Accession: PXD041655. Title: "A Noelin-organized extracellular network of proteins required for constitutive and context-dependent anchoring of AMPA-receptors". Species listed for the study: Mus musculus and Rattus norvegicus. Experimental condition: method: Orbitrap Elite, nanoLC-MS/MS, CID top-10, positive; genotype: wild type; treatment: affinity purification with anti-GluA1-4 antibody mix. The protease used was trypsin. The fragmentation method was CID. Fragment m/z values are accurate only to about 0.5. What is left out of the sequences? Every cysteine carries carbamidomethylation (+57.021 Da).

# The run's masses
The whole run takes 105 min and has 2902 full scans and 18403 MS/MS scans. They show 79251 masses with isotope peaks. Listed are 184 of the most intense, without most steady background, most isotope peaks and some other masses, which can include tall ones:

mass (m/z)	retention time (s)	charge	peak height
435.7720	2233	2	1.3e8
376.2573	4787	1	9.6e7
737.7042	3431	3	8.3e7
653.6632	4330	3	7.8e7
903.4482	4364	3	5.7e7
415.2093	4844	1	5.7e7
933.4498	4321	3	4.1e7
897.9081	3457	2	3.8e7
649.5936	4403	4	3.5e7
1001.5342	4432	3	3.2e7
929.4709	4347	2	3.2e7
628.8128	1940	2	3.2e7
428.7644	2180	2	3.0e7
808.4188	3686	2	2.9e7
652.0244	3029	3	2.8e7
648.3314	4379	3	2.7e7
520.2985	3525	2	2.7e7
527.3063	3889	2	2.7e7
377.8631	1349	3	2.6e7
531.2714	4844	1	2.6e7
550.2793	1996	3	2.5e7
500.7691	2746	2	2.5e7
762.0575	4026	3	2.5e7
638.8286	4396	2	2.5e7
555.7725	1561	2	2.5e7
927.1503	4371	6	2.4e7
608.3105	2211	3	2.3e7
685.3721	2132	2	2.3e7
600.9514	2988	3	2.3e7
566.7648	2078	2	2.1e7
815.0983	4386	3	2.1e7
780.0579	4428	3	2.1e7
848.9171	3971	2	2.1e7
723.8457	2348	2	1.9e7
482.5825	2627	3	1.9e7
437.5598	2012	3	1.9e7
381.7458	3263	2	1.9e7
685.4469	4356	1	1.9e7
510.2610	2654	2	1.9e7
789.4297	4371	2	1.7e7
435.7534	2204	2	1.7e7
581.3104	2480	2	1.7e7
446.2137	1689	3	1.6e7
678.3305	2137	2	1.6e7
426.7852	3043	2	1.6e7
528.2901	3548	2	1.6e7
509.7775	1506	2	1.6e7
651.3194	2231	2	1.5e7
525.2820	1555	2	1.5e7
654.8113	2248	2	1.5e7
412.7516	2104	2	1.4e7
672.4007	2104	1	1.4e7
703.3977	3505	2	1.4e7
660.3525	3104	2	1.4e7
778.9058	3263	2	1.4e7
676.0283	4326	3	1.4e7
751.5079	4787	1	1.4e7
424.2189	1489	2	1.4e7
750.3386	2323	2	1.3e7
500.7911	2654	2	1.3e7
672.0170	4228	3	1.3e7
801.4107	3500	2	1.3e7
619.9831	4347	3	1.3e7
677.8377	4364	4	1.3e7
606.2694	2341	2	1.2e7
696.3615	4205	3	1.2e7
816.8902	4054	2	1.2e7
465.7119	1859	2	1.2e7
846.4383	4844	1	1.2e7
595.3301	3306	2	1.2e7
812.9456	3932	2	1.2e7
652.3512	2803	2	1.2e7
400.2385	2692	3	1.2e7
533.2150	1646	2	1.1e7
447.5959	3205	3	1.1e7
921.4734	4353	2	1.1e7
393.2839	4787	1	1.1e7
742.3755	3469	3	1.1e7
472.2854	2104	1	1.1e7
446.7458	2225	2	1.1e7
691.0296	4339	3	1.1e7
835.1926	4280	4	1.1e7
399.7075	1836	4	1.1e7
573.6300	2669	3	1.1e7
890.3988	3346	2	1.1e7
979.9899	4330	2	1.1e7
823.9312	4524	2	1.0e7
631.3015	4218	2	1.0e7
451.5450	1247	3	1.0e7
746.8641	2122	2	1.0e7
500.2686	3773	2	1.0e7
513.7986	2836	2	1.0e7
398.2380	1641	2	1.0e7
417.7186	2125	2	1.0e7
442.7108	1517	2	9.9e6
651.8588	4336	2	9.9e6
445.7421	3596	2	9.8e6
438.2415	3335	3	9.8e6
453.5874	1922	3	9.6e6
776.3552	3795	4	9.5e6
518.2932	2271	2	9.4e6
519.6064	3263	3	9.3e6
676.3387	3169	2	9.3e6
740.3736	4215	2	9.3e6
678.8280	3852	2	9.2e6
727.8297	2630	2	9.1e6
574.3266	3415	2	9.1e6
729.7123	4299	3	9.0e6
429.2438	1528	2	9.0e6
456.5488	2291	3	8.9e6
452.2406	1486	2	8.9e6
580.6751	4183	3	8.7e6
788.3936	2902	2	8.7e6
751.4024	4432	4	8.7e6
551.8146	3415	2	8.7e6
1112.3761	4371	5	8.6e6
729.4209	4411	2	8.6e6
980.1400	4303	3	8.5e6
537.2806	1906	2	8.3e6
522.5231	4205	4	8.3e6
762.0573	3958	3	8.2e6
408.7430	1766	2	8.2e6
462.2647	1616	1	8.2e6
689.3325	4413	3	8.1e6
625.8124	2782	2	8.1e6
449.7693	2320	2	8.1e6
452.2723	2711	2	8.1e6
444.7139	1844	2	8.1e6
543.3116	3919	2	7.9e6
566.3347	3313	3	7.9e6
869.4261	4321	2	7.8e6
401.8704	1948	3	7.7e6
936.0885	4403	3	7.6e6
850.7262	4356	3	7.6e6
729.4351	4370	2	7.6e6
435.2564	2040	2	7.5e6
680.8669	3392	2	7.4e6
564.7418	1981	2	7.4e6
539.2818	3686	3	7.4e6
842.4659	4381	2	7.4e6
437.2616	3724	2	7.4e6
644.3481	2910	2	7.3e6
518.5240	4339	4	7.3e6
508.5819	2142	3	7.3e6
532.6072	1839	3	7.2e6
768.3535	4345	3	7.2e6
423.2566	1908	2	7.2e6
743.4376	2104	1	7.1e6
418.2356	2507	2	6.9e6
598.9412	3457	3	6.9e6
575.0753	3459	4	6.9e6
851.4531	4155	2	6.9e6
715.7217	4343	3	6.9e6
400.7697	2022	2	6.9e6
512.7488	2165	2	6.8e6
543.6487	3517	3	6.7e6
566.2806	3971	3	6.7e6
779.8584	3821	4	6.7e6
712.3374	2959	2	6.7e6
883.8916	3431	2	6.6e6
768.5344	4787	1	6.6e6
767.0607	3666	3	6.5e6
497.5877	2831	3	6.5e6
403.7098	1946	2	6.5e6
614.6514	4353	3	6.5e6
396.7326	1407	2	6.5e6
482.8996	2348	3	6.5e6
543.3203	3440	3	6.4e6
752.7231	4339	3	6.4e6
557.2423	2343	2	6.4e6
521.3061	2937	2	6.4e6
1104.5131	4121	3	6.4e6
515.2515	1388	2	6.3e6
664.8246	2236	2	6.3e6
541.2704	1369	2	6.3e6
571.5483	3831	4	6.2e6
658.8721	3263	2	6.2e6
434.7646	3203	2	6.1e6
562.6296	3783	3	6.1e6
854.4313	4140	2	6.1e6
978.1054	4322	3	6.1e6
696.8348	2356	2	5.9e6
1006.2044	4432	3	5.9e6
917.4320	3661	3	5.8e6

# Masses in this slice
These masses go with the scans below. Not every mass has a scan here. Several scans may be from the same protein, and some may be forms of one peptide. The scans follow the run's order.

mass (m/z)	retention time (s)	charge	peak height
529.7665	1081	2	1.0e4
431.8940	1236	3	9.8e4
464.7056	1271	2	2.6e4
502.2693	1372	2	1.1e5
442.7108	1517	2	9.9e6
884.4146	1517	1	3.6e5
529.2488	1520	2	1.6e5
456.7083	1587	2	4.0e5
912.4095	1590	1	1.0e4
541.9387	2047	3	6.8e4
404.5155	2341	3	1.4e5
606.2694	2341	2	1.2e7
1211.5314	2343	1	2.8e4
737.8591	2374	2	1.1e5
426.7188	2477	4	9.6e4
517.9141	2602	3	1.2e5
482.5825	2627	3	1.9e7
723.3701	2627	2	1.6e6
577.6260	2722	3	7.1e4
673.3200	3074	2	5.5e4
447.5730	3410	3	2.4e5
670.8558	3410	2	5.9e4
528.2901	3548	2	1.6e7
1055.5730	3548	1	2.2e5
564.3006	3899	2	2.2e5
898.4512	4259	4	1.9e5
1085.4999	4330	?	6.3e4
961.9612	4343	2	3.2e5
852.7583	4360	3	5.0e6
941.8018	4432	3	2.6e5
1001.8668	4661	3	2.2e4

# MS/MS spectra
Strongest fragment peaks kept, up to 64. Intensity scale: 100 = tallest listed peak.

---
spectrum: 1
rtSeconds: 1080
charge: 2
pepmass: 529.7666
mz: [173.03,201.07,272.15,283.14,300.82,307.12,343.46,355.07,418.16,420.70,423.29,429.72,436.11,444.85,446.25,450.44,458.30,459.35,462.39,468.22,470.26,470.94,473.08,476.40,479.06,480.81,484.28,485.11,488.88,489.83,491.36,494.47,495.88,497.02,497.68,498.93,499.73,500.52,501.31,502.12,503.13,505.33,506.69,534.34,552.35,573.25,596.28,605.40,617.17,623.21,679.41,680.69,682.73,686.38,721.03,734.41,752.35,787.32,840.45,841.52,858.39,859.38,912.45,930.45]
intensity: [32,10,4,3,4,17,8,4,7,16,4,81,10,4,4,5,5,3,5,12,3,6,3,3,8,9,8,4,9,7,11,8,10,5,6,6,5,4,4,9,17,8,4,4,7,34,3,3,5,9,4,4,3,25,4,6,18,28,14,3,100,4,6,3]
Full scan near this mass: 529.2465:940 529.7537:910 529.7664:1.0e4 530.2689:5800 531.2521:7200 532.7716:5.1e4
Call: TVATLHECK (99%)
Interpreted peaks:
173.03  a2
201.07  b2
272.15  b3
307.12  y2
355.07  b4-H2O
418.16  y3-H2O
420.70  y7-H2O^2
429.72  y7^2
436.11  y3
458.30  a5
468.22  b5-H2O
479.06  y8^2
573.25  y4
605.40  b6-H2O
623.21  b6
686.38  y5
734.41  b7-H2O
752.35  b7
787.32  y6
840.45  y7-H2O
841.52  y7-H2O isotope
858.39  y7
859.38  y7 isotope
912.45  b8

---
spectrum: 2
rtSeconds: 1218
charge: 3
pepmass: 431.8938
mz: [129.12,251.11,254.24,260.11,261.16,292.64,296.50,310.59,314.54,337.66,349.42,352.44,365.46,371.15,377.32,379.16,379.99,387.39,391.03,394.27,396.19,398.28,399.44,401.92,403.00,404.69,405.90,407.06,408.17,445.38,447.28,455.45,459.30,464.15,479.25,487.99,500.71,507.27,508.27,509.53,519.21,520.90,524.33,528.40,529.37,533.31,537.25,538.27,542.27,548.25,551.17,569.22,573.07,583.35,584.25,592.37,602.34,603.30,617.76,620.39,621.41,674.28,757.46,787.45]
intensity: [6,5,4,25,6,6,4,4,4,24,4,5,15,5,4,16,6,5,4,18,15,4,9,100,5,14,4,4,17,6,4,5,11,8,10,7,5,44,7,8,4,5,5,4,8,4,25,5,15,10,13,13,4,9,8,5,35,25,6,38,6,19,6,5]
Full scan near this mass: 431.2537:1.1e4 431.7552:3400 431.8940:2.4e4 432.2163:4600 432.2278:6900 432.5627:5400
Call: RPPGVLHCTT[Formyl]K (65%); else RPPGVLHCT[Formyl]TK (25%)
Too few site-determining ions to place the modification firmly.
Interpreted peaks, taking the likeliest candidate:
337.66  y5^2
379.16  b7^2
394.27  y6^2
408.17  b4
459.30  b8^2
507.27  b5
508.27  b5 isotope
519.21  y4-H2O
520.90  y9^2
537.25  y4
538.27  y4 isotope
569.22  y10^2
602.34  b6-H2O
620.39  b6
621.41  b6 isotope
674.28  y5
757.46  b7
787.45  y6

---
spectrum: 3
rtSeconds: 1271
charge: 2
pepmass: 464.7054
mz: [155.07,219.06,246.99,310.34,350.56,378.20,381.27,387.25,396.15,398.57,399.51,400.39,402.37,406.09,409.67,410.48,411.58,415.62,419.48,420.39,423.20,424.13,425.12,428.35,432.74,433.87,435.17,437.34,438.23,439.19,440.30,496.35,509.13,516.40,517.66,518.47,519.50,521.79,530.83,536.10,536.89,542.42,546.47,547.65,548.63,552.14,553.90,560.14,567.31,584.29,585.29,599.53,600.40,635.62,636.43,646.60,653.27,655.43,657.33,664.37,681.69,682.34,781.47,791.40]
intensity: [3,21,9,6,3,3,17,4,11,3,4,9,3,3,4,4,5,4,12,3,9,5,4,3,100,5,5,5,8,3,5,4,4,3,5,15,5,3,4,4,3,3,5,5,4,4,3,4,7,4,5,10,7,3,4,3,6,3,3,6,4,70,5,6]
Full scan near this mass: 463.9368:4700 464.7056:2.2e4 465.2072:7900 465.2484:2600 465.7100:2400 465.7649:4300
Call: M[Oxidation]VS[Formyl]ADAYK (90%)
Interpreted peaks:
219.06  a2
246.99  b2
310.34  y2
381.27  y3
496.35  y4
567.31  y5
664.37  y6-H2O
682.34  y6
781.47  y7

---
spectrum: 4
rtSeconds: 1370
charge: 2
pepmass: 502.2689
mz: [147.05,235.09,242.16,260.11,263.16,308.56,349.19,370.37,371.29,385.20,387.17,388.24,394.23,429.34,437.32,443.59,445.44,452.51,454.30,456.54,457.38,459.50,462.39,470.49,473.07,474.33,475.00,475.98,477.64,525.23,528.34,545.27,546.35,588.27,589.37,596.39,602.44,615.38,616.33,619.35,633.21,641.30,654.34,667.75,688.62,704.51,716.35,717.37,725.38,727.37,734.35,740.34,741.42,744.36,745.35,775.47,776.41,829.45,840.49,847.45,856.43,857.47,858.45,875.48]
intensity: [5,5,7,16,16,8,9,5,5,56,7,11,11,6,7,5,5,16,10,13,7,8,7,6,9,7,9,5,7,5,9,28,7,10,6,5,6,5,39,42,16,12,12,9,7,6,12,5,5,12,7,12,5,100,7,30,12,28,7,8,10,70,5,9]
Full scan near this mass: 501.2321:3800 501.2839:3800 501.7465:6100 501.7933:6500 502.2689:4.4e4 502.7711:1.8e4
Call: RLDCAQLK (99%)
Interpreted peaks:
147.05  y1
260.11  y2
371.29  y3-NH3
385.20  b3
388.24  y3
545.27  b4
546.35  b4 isotope
588.27  a5
616.33  b5
619.35  y5
716.35  y6-H2O or a6
727.37  b6-NH3
734.35  y6
744.36  b6
745.35  b6 isotope
829.45  y7-H2O or a7
840.49  b7-NH3
847.45  y7
857.47  b7
858.45  b7 isotope

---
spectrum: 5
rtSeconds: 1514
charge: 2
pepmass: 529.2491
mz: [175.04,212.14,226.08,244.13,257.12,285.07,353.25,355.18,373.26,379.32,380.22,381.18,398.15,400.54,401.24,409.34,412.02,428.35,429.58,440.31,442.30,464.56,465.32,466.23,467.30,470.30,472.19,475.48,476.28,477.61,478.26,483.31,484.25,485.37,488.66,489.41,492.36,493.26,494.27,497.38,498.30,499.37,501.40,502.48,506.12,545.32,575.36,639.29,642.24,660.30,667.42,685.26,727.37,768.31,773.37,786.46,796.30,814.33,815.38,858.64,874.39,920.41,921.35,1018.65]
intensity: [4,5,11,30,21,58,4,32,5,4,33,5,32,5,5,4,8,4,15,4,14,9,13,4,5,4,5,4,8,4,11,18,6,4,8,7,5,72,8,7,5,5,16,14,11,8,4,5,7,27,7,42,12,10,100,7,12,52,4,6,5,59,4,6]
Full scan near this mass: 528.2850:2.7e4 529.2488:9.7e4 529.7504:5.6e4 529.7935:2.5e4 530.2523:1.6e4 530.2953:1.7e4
Call: HFIS[Formyl]GDEPK (85%); else something else (15%)
Interpreted peaks:
226.08  y2-H2O
244.13  y2
257.12  a2
285.07  b2
355.18  y3-H2O
373.26  y3
380.22  b3-H2O
398.15  b3
470.30  y4-H2O
545.32  y5
642.24  y6-H2O
660.30  y6
685.26  b6
773.37  y7
796.30  b7-H2O
814.33  b7
815.38  b7 isotope
920.41  y8
921.35  y8 isotope

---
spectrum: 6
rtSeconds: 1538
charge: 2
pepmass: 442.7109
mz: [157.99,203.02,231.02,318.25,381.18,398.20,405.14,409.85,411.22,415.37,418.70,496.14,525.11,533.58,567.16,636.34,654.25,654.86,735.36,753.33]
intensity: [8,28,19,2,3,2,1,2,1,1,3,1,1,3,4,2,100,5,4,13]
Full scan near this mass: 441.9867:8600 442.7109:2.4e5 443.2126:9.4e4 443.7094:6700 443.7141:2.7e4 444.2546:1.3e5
Call: MVSADAYK (99%)
Interpreted peaks:
203.02  a2
231.02  b2
381.18  y3
567.16  y5
654.25  y6
735.36  y7-H2O
753.33  y7

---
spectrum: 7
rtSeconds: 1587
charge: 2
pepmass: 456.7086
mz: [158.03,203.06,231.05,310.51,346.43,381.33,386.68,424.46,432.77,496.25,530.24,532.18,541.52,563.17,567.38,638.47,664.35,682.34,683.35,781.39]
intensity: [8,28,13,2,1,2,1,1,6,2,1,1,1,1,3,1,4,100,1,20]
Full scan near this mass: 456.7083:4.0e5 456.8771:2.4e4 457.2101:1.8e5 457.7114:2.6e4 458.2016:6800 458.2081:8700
Compared with scan 3, the neutral mass is about 15.99 Da lighter. The peaks in common include that scan's y5, y6 and y7. Shifted by that mass: that scan's b2 to 231.05.
Call: MVS[Formyl]ADAYK (90%)
Interpreted peaks:
203.06  a2
231.05  b2
567.38  y5
664.35  y6-H2O
682.34  y6
683.35  y6 isotope
781.39  y7

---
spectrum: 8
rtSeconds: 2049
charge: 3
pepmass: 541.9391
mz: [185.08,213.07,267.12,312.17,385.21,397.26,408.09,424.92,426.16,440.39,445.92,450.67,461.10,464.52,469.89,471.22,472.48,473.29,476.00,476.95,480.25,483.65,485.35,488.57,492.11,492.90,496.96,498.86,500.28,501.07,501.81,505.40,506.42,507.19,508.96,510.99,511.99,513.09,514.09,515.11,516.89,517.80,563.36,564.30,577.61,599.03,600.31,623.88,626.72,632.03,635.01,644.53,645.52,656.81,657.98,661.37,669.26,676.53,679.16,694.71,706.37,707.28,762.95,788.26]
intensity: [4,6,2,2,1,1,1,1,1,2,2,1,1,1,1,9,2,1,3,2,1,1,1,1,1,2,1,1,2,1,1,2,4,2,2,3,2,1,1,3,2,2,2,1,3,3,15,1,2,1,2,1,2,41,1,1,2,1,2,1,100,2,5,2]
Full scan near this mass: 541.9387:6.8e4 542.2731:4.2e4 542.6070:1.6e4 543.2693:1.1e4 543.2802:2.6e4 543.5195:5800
Call: VLVLDDT[Formyl]NHERER (65%); else something else (35%)
Interpreted peaks:
185.08  a2
213.07  b2
312.17  b3
471.22  y11^3
600.31  y9^2
656.81  y10^2
706.37  y11^2
762.95  y12^2

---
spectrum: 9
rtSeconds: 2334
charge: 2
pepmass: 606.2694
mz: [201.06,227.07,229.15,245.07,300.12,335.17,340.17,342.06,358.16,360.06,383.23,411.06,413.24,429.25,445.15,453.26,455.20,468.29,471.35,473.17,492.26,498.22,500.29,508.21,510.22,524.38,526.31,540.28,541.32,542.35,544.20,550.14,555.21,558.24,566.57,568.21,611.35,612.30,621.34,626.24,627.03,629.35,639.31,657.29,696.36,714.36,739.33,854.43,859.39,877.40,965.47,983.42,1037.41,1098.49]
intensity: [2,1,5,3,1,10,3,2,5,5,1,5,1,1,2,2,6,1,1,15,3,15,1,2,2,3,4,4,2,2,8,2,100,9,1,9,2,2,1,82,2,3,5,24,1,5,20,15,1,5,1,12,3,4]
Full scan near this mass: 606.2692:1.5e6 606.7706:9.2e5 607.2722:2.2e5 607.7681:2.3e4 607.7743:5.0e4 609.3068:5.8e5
Call: LDEDLAGYCR (99%)
Interpreted peaks:
229.15  b2
335.17  y2
340.17  b3-H2O
358.16  b3
455.20  b4-H2O
473.17  b4
492.26  y8^2
498.22  y3
555.21  y4
558.24  a5
568.21  b5-H2O
626.24  y5
629.35  a6
639.31  b6-H2O
657.29  b6
714.36  b7
739.33  y6
854.43  y7
877.40  b8
983.42  y8
1037.41  b9
1098.49  y9

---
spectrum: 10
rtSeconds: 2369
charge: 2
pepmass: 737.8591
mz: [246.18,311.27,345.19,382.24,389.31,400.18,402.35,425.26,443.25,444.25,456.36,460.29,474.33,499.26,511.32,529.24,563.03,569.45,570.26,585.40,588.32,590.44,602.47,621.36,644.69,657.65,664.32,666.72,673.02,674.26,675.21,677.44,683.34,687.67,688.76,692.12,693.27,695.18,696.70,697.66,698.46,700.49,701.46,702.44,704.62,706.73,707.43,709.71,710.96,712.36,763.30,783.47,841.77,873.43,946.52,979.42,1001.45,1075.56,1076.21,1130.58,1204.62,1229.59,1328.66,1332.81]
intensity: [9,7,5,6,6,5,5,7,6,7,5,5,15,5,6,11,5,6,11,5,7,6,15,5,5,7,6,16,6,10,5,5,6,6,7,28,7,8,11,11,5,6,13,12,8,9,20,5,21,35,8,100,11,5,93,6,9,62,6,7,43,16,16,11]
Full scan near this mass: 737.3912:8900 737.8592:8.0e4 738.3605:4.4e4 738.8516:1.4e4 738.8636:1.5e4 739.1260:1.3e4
Call: no reliable match

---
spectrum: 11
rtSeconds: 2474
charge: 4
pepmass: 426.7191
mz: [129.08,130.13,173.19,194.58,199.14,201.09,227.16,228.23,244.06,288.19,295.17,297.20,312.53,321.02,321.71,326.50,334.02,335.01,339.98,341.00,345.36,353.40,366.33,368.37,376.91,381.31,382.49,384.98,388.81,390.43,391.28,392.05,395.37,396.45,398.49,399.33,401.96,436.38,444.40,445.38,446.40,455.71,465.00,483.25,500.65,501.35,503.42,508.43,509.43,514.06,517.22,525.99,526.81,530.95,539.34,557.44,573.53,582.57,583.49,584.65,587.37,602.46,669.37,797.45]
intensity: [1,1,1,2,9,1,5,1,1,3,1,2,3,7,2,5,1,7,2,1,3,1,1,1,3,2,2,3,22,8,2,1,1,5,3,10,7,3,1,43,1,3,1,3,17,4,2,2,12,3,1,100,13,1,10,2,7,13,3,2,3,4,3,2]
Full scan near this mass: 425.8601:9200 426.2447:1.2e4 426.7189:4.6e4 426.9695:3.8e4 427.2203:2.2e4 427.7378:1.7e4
Call: EKN[Deamidated]QWQLSADDLKK (60%); else EKNQ[Deamidated]WQLSADDLKK (35%)
Too few site-determining ions to place the modification firmly.
Interpreted peaks, taking the likeliest candidate:
388.81  y7^2
399.33  b6-H2O^2
445.38  y8^2
500.65  y9-H2O^2 or y9-NH3^2
501.35  b4
508.43  b8^2
509.43  y9^2
525.99  y13^3
602.46  y10^2
669.37  b5-H2O

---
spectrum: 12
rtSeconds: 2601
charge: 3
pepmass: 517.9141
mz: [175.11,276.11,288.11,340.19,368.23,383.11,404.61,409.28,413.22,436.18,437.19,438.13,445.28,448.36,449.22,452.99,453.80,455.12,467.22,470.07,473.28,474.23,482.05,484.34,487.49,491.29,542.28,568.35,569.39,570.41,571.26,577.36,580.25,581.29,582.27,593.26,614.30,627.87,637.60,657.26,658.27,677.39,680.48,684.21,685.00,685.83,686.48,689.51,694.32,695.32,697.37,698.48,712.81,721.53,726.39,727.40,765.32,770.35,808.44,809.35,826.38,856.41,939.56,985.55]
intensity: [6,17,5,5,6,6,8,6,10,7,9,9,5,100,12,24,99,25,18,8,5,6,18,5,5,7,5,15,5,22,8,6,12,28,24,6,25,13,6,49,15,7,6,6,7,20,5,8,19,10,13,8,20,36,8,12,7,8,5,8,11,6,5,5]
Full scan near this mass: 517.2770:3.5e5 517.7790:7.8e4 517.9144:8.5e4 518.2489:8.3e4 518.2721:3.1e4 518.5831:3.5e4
Call: [Formyl]-RLDEDLAGYCRR (80%); else something else (20%)
Interpreted peaks:
175.11  y1
413.22  b3
448.36  y7^2
473.28  y3-H2O
474.23  y3-NH3
491.29  y3
542.28  b4
570.41  y9^2
627.87  y10^2
657.26  b5
658.27  b5 isotope
689.51  b11^2
694.32  y5-NH3
695.32  y5-NH3 isotope
770.35  b6

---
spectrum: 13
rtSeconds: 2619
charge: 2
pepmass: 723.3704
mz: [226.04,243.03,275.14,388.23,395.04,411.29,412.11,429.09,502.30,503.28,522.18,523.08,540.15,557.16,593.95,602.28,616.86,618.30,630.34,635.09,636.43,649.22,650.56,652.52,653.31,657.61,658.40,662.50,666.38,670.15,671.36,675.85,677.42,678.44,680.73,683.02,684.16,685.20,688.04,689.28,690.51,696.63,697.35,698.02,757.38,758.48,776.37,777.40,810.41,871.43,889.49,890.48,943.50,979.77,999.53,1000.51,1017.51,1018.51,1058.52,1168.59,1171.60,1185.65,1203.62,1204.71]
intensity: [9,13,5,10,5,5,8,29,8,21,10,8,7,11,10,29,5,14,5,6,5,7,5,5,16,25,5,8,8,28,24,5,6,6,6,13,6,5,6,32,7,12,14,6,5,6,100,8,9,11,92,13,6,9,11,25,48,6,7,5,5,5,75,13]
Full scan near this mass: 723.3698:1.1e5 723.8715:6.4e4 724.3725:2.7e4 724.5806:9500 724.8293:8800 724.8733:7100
Call: NQWQLSADDLKK (99%)
Interpreted peaks:
226.04  b2-NH3
243.03  b2
275.14  y2
388.23  y3
412.11  b3-NH3
429.09  b3
503.28  y4
540.15  b4-NH3
557.16  b4
602.28  y10^2
618.30  y5
653.31  b5-NH3
666.38  y11^2
670.15  b5
689.28  y6
757.38  b6
758.48  y7-H2O
776.37  y7
777.40  y7 isotope
810.41  b7-H2O
871.43  y8-H2O
889.49  y8
890.48  y8 isotope
943.50  b8
999.53  y9-H2O
1000.51  y9-NH3
1017.51  y9
1018.51  y9 isotope
1058.52  b9
1171.60  b10
1185.65  y10-H2O
1203.62  y10
1204.71  y10 isotope

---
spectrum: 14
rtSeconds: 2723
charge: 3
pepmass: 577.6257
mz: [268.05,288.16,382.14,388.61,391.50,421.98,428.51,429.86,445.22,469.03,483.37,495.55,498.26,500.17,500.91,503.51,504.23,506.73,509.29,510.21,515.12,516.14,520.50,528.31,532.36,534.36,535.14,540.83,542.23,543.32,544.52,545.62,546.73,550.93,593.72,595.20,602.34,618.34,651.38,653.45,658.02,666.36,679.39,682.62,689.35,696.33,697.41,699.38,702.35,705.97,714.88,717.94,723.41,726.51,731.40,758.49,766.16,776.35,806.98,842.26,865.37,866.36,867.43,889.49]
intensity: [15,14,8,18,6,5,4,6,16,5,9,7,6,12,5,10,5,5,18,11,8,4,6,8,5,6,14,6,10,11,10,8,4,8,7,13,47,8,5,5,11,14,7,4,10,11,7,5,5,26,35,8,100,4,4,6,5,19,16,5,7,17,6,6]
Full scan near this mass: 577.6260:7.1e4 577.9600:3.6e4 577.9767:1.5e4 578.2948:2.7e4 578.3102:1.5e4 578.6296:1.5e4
Against scan 13, the neutral mass is about 285.13 Da heavier. The peaks in common include that scan's y4, y5, y6, y7, y8, y10^2 and y11^2. Moved by the same mass: that scan's b2 to 528.31 (b4 here).
Call: [Formyl]-EKNQWQLSADDLKK (50%); else EK[Formyl]NQWQLSADDLKK (35%)
Too few site-determining ions to place the modification firmly.
Interpreted peaks, taking the likeliest candidate:
388.61  y7^2 or y3
445.22  y8^2
503.51  y4
509.29  y9^2
528.31  b4
602.34  y10^2
618.34  y5
666.36  y11^2
689.35  y6
696.33  b5-H2O
723.41  y12^2
776.35  y7
889.49  y8

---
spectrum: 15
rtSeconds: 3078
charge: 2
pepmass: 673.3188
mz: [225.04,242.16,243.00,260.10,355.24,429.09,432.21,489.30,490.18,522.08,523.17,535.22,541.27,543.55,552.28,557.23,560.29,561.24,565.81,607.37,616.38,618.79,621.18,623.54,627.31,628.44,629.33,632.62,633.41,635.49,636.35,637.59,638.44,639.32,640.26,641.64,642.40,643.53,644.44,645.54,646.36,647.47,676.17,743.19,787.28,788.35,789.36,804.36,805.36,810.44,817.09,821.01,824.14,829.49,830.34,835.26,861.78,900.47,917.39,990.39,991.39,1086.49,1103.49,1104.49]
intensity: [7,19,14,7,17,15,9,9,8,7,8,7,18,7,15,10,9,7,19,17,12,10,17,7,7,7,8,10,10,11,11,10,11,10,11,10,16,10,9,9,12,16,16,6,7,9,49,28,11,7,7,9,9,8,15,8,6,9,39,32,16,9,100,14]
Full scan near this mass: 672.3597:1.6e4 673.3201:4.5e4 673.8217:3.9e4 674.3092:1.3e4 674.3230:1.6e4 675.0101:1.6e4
Against scan 13, this peptide measures about 100.10 Da lighter. Recurring here: scan 13's b2, b3 and b4. Moved by the same mass, divided by the ion's charge: scan 13's y7 to 676.17 (y6 here), y8 to 789.36 (y7 here), y9 to 917.39 (y8 here), y10 to 1103.49 (y9 here), y10^2 to 552.28 (y9^2 here).
Call: NQWQLS[Formyl]ADDLK (90%)
Interpreted peaks:
225.04  b2-H2O
242.16  y2-H2O
243.00  b2
260.10  y2
429.09  b3
490.18  y4
552.28  y9^2
557.23  b4
616.38  y10^2
676.17  y6
789.36  y7
917.39  y8
1086.49  y9-NH3 or b9
1103.49  y9
1104.49  y9 isotope

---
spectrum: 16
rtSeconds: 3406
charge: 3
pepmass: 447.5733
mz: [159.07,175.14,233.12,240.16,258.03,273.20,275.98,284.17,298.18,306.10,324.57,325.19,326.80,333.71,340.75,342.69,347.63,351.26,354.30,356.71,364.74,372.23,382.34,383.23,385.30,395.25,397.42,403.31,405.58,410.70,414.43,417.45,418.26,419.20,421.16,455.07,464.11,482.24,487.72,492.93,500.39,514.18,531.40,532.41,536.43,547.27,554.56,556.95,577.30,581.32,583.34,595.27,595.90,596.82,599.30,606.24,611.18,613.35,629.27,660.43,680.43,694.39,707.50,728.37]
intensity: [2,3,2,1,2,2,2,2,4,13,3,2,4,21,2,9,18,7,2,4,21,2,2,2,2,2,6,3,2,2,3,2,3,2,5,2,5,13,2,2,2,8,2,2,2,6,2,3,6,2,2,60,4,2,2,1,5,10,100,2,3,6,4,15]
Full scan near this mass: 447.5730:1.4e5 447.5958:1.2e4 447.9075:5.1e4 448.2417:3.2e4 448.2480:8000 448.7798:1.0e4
Call: EKLELVS[Formyl]YFGK (90%)
Interpreted peaks:
306.10  y5-H2O^2
347.63  b6-H2O^2
351.26  y3
364.74  y6^2
482.24  b4-H2O
500.39  b4
514.18  y4
595.27  b5-H2O
613.35  b5
629.27  y5
694.39  b6-H2O
728.37  y6

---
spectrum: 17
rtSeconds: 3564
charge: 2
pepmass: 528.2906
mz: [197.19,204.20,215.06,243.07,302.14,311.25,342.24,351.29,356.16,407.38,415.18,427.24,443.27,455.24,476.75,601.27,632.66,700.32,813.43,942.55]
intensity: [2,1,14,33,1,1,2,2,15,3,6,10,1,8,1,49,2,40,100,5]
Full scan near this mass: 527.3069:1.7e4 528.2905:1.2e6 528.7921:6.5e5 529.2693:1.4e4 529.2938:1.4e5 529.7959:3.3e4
Call: LELVSYFGK (99%)
Interpreted peaks:
204.20  y2
215.06  a2
243.07  b2
351.29  y3
356.16  b3
407.38  y7^2
427.24  a4
455.24  b4
601.27  y5
700.32  y6
813.43  y7
942.55  y8

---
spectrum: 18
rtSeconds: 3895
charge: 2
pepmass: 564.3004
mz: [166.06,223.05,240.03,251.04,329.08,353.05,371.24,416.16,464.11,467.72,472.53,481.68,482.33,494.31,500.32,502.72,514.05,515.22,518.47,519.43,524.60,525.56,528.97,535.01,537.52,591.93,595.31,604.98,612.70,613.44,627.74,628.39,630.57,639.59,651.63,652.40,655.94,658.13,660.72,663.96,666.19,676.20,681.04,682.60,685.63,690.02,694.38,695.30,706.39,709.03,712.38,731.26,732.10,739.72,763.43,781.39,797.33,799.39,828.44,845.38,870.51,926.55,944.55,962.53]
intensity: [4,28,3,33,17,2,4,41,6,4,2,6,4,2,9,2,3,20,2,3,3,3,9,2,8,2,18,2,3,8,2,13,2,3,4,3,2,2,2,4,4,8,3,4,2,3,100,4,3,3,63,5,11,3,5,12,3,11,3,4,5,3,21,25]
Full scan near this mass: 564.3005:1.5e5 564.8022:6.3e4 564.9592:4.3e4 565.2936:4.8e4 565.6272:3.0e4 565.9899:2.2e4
Relative to scan 16, the neutral mass is about 213.11 Da lighter. Shared peaks include scan 16's b4 and b5. Shifted by that mass: scan 16's y5 to 416.16 (y3 here), y6 to 515.22 (y4 here).
Call: EKLELVSYF (99%)
Interpreted peaks:
166.06  y1
240.03  b2-H2O
251.04  b4^2
329.08  y2
371.24  b3
416.16  y3
482.33  b4-H2O
500.32  b4
515.22  y4
595.31  b5-H2O
613.44  b5
628.39  y5
694.38  b6-H2O
712.38  b6
781.39  b7-H2O
799.39  b7
870.51  y7
944.55  b8-H2O
962.53  b8

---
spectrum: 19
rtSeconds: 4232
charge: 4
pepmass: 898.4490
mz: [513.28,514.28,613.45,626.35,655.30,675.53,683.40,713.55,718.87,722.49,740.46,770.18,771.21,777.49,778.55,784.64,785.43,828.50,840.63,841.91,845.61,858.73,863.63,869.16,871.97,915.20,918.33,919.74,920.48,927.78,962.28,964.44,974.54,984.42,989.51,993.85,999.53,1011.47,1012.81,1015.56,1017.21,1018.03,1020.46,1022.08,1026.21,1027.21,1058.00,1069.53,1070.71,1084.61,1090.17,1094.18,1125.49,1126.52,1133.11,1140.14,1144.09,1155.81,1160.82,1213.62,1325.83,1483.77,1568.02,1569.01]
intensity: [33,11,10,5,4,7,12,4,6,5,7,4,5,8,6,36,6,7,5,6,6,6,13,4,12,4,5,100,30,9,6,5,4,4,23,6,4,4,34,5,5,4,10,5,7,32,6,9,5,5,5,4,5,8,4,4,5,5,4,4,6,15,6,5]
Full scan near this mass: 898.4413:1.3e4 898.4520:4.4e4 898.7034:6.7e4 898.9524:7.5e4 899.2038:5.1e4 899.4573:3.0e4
Call: TAGAQVVLTDQELQLWPSDLDKPSAS[Formyl]EGLPPGSR (25%); else TAGAQVVLTDQELQLWPSDLDKPS[Formyl]ASEGLPPGSR (10%); else something else (65%)
Too few site-determining ions to place the modification firmly.
Interpreted peaks, taking the likeliest candidate:
513.28  y5
514.28  y5 isotope
613.45  y18^3
626.35  y6
683.40  y7
722.49  b8-H2O
740.46  b8
784.64  b15^2
919.74  y18^2
1012.81  y19^2
1027.21  b19^2
1069.53  y20^2
1084.61  b11
1133.11  y21^2
1213.62  b12
1568.02  b15
1569.01  b15 isotope

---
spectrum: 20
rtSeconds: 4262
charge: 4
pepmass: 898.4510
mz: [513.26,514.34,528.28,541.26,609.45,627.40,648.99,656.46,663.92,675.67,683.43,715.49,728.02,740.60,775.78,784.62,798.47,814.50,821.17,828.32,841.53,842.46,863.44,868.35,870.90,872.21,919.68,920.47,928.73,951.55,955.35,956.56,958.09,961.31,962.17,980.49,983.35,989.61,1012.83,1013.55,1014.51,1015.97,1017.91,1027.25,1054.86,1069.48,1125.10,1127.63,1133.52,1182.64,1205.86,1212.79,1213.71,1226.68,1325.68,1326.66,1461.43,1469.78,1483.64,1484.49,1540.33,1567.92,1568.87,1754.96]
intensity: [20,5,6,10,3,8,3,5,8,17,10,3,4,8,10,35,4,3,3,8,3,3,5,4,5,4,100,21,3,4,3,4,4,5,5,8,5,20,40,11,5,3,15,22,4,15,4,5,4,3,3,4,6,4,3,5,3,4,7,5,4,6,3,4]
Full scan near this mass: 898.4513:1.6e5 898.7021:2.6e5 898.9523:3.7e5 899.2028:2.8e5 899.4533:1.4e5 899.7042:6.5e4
Call: TAGAQVVLTDQELQLWPSDLDKPSAS[Formyl]EGLPPGSR (20%); else TAGAQVVLTDQELQLWPSDLDKPS[Formyl]ASEGLPPGSR (15%); else something else (65%)
Too few site-determining ions to place the modification firmly.
Interpreted peaks, taking the likeliest candidate:
513.26  y5
514.34  y5 isotope
528.28  b6
627.40  b7
663.92  b13^2
675.67  y19^3
683.43  y7
740.60  b8
784.62  b15^2
841.53  b9
870.90  y17^2
919.68  y18^2
956.56  b10
980.49  y10-H2O
1012.83  y19^2
1017.91  b19-H2O^2
1027.25  b19^2
1069.48  y20^2
1182.64  y12
1213.71  b12
1326.66  b13
1567.92  b15
1568.87  b15 isotope

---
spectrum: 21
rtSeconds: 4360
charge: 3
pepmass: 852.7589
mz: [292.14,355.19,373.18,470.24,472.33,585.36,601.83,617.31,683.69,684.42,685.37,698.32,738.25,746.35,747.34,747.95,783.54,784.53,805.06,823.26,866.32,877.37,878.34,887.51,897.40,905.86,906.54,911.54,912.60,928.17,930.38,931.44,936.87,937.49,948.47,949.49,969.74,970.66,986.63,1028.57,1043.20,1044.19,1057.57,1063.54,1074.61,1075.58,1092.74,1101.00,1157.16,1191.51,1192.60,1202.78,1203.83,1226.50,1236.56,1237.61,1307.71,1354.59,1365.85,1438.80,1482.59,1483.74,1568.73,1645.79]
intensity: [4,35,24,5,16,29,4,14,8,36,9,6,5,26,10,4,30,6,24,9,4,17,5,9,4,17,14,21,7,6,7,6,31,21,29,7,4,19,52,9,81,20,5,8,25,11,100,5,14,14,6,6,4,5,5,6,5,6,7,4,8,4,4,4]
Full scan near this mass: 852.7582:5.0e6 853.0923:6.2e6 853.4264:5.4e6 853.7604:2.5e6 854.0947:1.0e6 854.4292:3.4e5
Call: LDQLFEMADQYQYQVVLVEPK (99%)
Interpreted peaks:
355.19  y3-H2O
373.18  y3
470.24  b4
472.33  y4
585.36  y5
601.83  y10^2
617.31  b5
684.42  y6
685.37  y6 isotope
746.35  b6
783.54  y7
784.53  y7 isotope
805.06  y13^2
823.26  b13^2
877.37  b7
887.51  b14^2
905.86  y15^2
911.54  y8
912.60  y8 isotope
930.38  b8-H2O
936.87  b15^2
948.47  b8
949.49  b8 isotope
970.66  y16^2
986.63  b16^2
1043.20  b17^2
1057.57  y9-NH3
1063.54  b9
1074.61  y9
1075.58  y9 isotope
1092.74  b18^2
1101.00  y18^2
1157.16  b19^2
1191.51  b10
1192.60  b10 isotope
1202.78  y10
1203.83  y10 isotope
1354.59  b11
1365.85  y11
1482.59  b12
1483.74  b12 isotope
1645.79  b13

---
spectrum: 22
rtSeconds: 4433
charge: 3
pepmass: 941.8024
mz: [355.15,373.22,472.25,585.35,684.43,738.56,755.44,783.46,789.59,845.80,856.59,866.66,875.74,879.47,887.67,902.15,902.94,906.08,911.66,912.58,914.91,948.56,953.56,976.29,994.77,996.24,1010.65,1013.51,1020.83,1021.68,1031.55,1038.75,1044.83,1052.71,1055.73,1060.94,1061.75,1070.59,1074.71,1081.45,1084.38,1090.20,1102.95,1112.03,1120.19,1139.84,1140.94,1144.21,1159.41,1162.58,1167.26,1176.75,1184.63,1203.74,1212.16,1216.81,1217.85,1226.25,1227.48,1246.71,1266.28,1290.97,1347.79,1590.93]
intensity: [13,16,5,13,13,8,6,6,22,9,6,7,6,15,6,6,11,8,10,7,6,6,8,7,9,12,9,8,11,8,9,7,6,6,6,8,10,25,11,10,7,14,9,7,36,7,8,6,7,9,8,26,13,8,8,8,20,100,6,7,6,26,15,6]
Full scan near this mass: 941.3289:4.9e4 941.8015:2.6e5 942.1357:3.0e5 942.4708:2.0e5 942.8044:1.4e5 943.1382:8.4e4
Call: ERLDQLFEMAD[Dehydrated]QYQYQVVLVEPK (50%); else ERLDQLFE[Dehydrated]MADQYQYQVVLVEPK (5%); else something else (45%)
Too few site-determining ions to place the modification firmly.
Interpreted peaks, taking the likeliest candidate:
355.15  y3-H2O
373.22  y3
472.25  y4
585.35  y5
684.43  y6
738.56  y12-H2O^2
755.44  b6
783.46  y7
911.66  y8
912.58  y8 isotope
1013.51  b8-H2O
1020.83  b16^2
1031.55  b8
1061.75  b17-H2O^2
1070.59  b17^2
1074.71  y9
1120.19  b18^2
1162.58  b9
1176.75  b19^2
1184.63  y10-H2O
1226.25  b20^2
1290.97  b21^2
1347.79  y22^2 or y11-H2O
1590.93  y13

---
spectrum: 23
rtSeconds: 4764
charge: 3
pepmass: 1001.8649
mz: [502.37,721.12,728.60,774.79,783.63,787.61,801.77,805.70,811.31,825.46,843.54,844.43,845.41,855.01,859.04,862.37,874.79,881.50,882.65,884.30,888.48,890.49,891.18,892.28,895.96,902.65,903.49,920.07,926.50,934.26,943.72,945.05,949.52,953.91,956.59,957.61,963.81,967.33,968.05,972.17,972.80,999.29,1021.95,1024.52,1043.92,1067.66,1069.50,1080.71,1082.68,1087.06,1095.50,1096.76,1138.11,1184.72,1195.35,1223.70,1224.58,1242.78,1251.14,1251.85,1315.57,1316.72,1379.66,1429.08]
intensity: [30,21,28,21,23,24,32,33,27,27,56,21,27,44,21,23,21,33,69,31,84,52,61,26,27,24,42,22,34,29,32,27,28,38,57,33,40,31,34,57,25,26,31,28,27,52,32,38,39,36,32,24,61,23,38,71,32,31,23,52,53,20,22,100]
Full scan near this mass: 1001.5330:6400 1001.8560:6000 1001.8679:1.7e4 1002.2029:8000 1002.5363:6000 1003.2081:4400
Call: AHVTLGCAADVQ[Deamidated]PVQTGLDLLDILQQVK (50%); else AHVTLGCAADVQPVQ[Deamidated]TGLDLLDILQQVK (30%); else AHVTLGCAADVQPVQTGLDLLDILQQVK picked at isotope +1 (10%)
Interpreted peaks, taking the likeliest candidate:
502.37  y4
728.60  y6
774.79  b15^2
783.63  y14-H2O^2
825.46  b16^2 or y7-H2O
843.54  y7
844.43  y7 isotope
881.50  b9
890.49  y16^2
956.59  y8
957.61  y8 isotope
968.05  b19^2
1024.52  b20^2
1069.50  y9
1095.50  b11
1184.72  y10
1195.35  b23^2
1251.85  b24^2
1315.57  b25^2
1379.66  b26^2

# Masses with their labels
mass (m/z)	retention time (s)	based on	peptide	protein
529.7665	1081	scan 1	TVATLHECK	Cnp
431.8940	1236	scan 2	RPPGVLHCTT[Formyl]K (site uncertain)	Cnp
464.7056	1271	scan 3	M[Oxidation]VS[Formyl]ADAYK	Cnp
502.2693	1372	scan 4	RLDCAQLK	Cnp
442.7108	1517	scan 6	MVSADAYK	Cnp
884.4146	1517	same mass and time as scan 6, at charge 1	MVSADAYK	Cnp
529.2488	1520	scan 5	HFIS[Formyl]GDEPK	Cnp
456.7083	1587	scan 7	MVS[Formyl]ADAYK	Cnp
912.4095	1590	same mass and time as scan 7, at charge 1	MVS[Formyl]ADAYK	Cnp
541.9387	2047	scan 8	VLVLDDT[Formyl]NHERER (uncertain)	Cnp, if the peptide is right
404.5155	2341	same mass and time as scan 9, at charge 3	LDEDLAGYCR	Cnp
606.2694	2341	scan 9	LDEDLAGYCR	Cnp
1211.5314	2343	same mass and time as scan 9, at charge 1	LDEDLAGYCR	Cnp
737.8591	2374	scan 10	not assigned	-
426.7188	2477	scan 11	EKN[Deamidated]QWQLSADDLKK (site uncertain)	Cnp
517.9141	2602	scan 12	[Formyl]-RLDEDLAGYCRR (uncertain)	Cnp, if the peptide is right
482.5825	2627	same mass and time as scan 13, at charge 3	NQWQLSADDLKK	Cnp
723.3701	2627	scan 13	NQWQLSADDLKK	Cnp
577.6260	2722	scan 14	[Formyl]-EKNQWQLSADDLKK (site uncertain)	Cnp
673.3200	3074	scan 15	NQWQLS[Formyl]ADDLK	Cnp
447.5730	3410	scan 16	EKLELVS[Formyl]YFGK	Cnp
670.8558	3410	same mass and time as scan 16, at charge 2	EKLELVS[Formyl]YFGK	Cnp
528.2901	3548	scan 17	LELVSYFGK	Cnp
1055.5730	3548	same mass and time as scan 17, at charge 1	LELVSYFGK	Cnp
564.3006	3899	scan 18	EKLELVSYF	Cnp
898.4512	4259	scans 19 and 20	TAGAQVVLTDQELQLWPSDLDKPSAS[Formyl]EGLPPGSR (only a guess)	Cnp, if the peptide is right
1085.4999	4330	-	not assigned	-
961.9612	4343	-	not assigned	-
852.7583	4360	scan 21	LDQLFEMADQYQYQVVLVEPK	Cnp
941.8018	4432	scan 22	ERLDQLFEMAD[Dehydrated]QYQYQVVLVEPK (only a guess)	Cnp, if the peptide is right
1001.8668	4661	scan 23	AHVTLGCAADVQ[Deamidated]PVQTGLDLLDILQQVK (modification uncertain)	Cnp

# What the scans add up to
- Scans 1, 2, 3, 4, 5, 6, 7, 9, 11, 13, 14, 15, 16, 17, 18, 21 and 23: 14 peptides of 2',3'-cyclic-nucleotide 3'-phosphodiesterase (Cnp, P16330). These scans cover residues 42-50, 80-87, 103-112, 130-150, 154-175, 224-254 and 328-355 of its 420 residues. Scans 8, 12, 19, 20 and 22 may belong here too.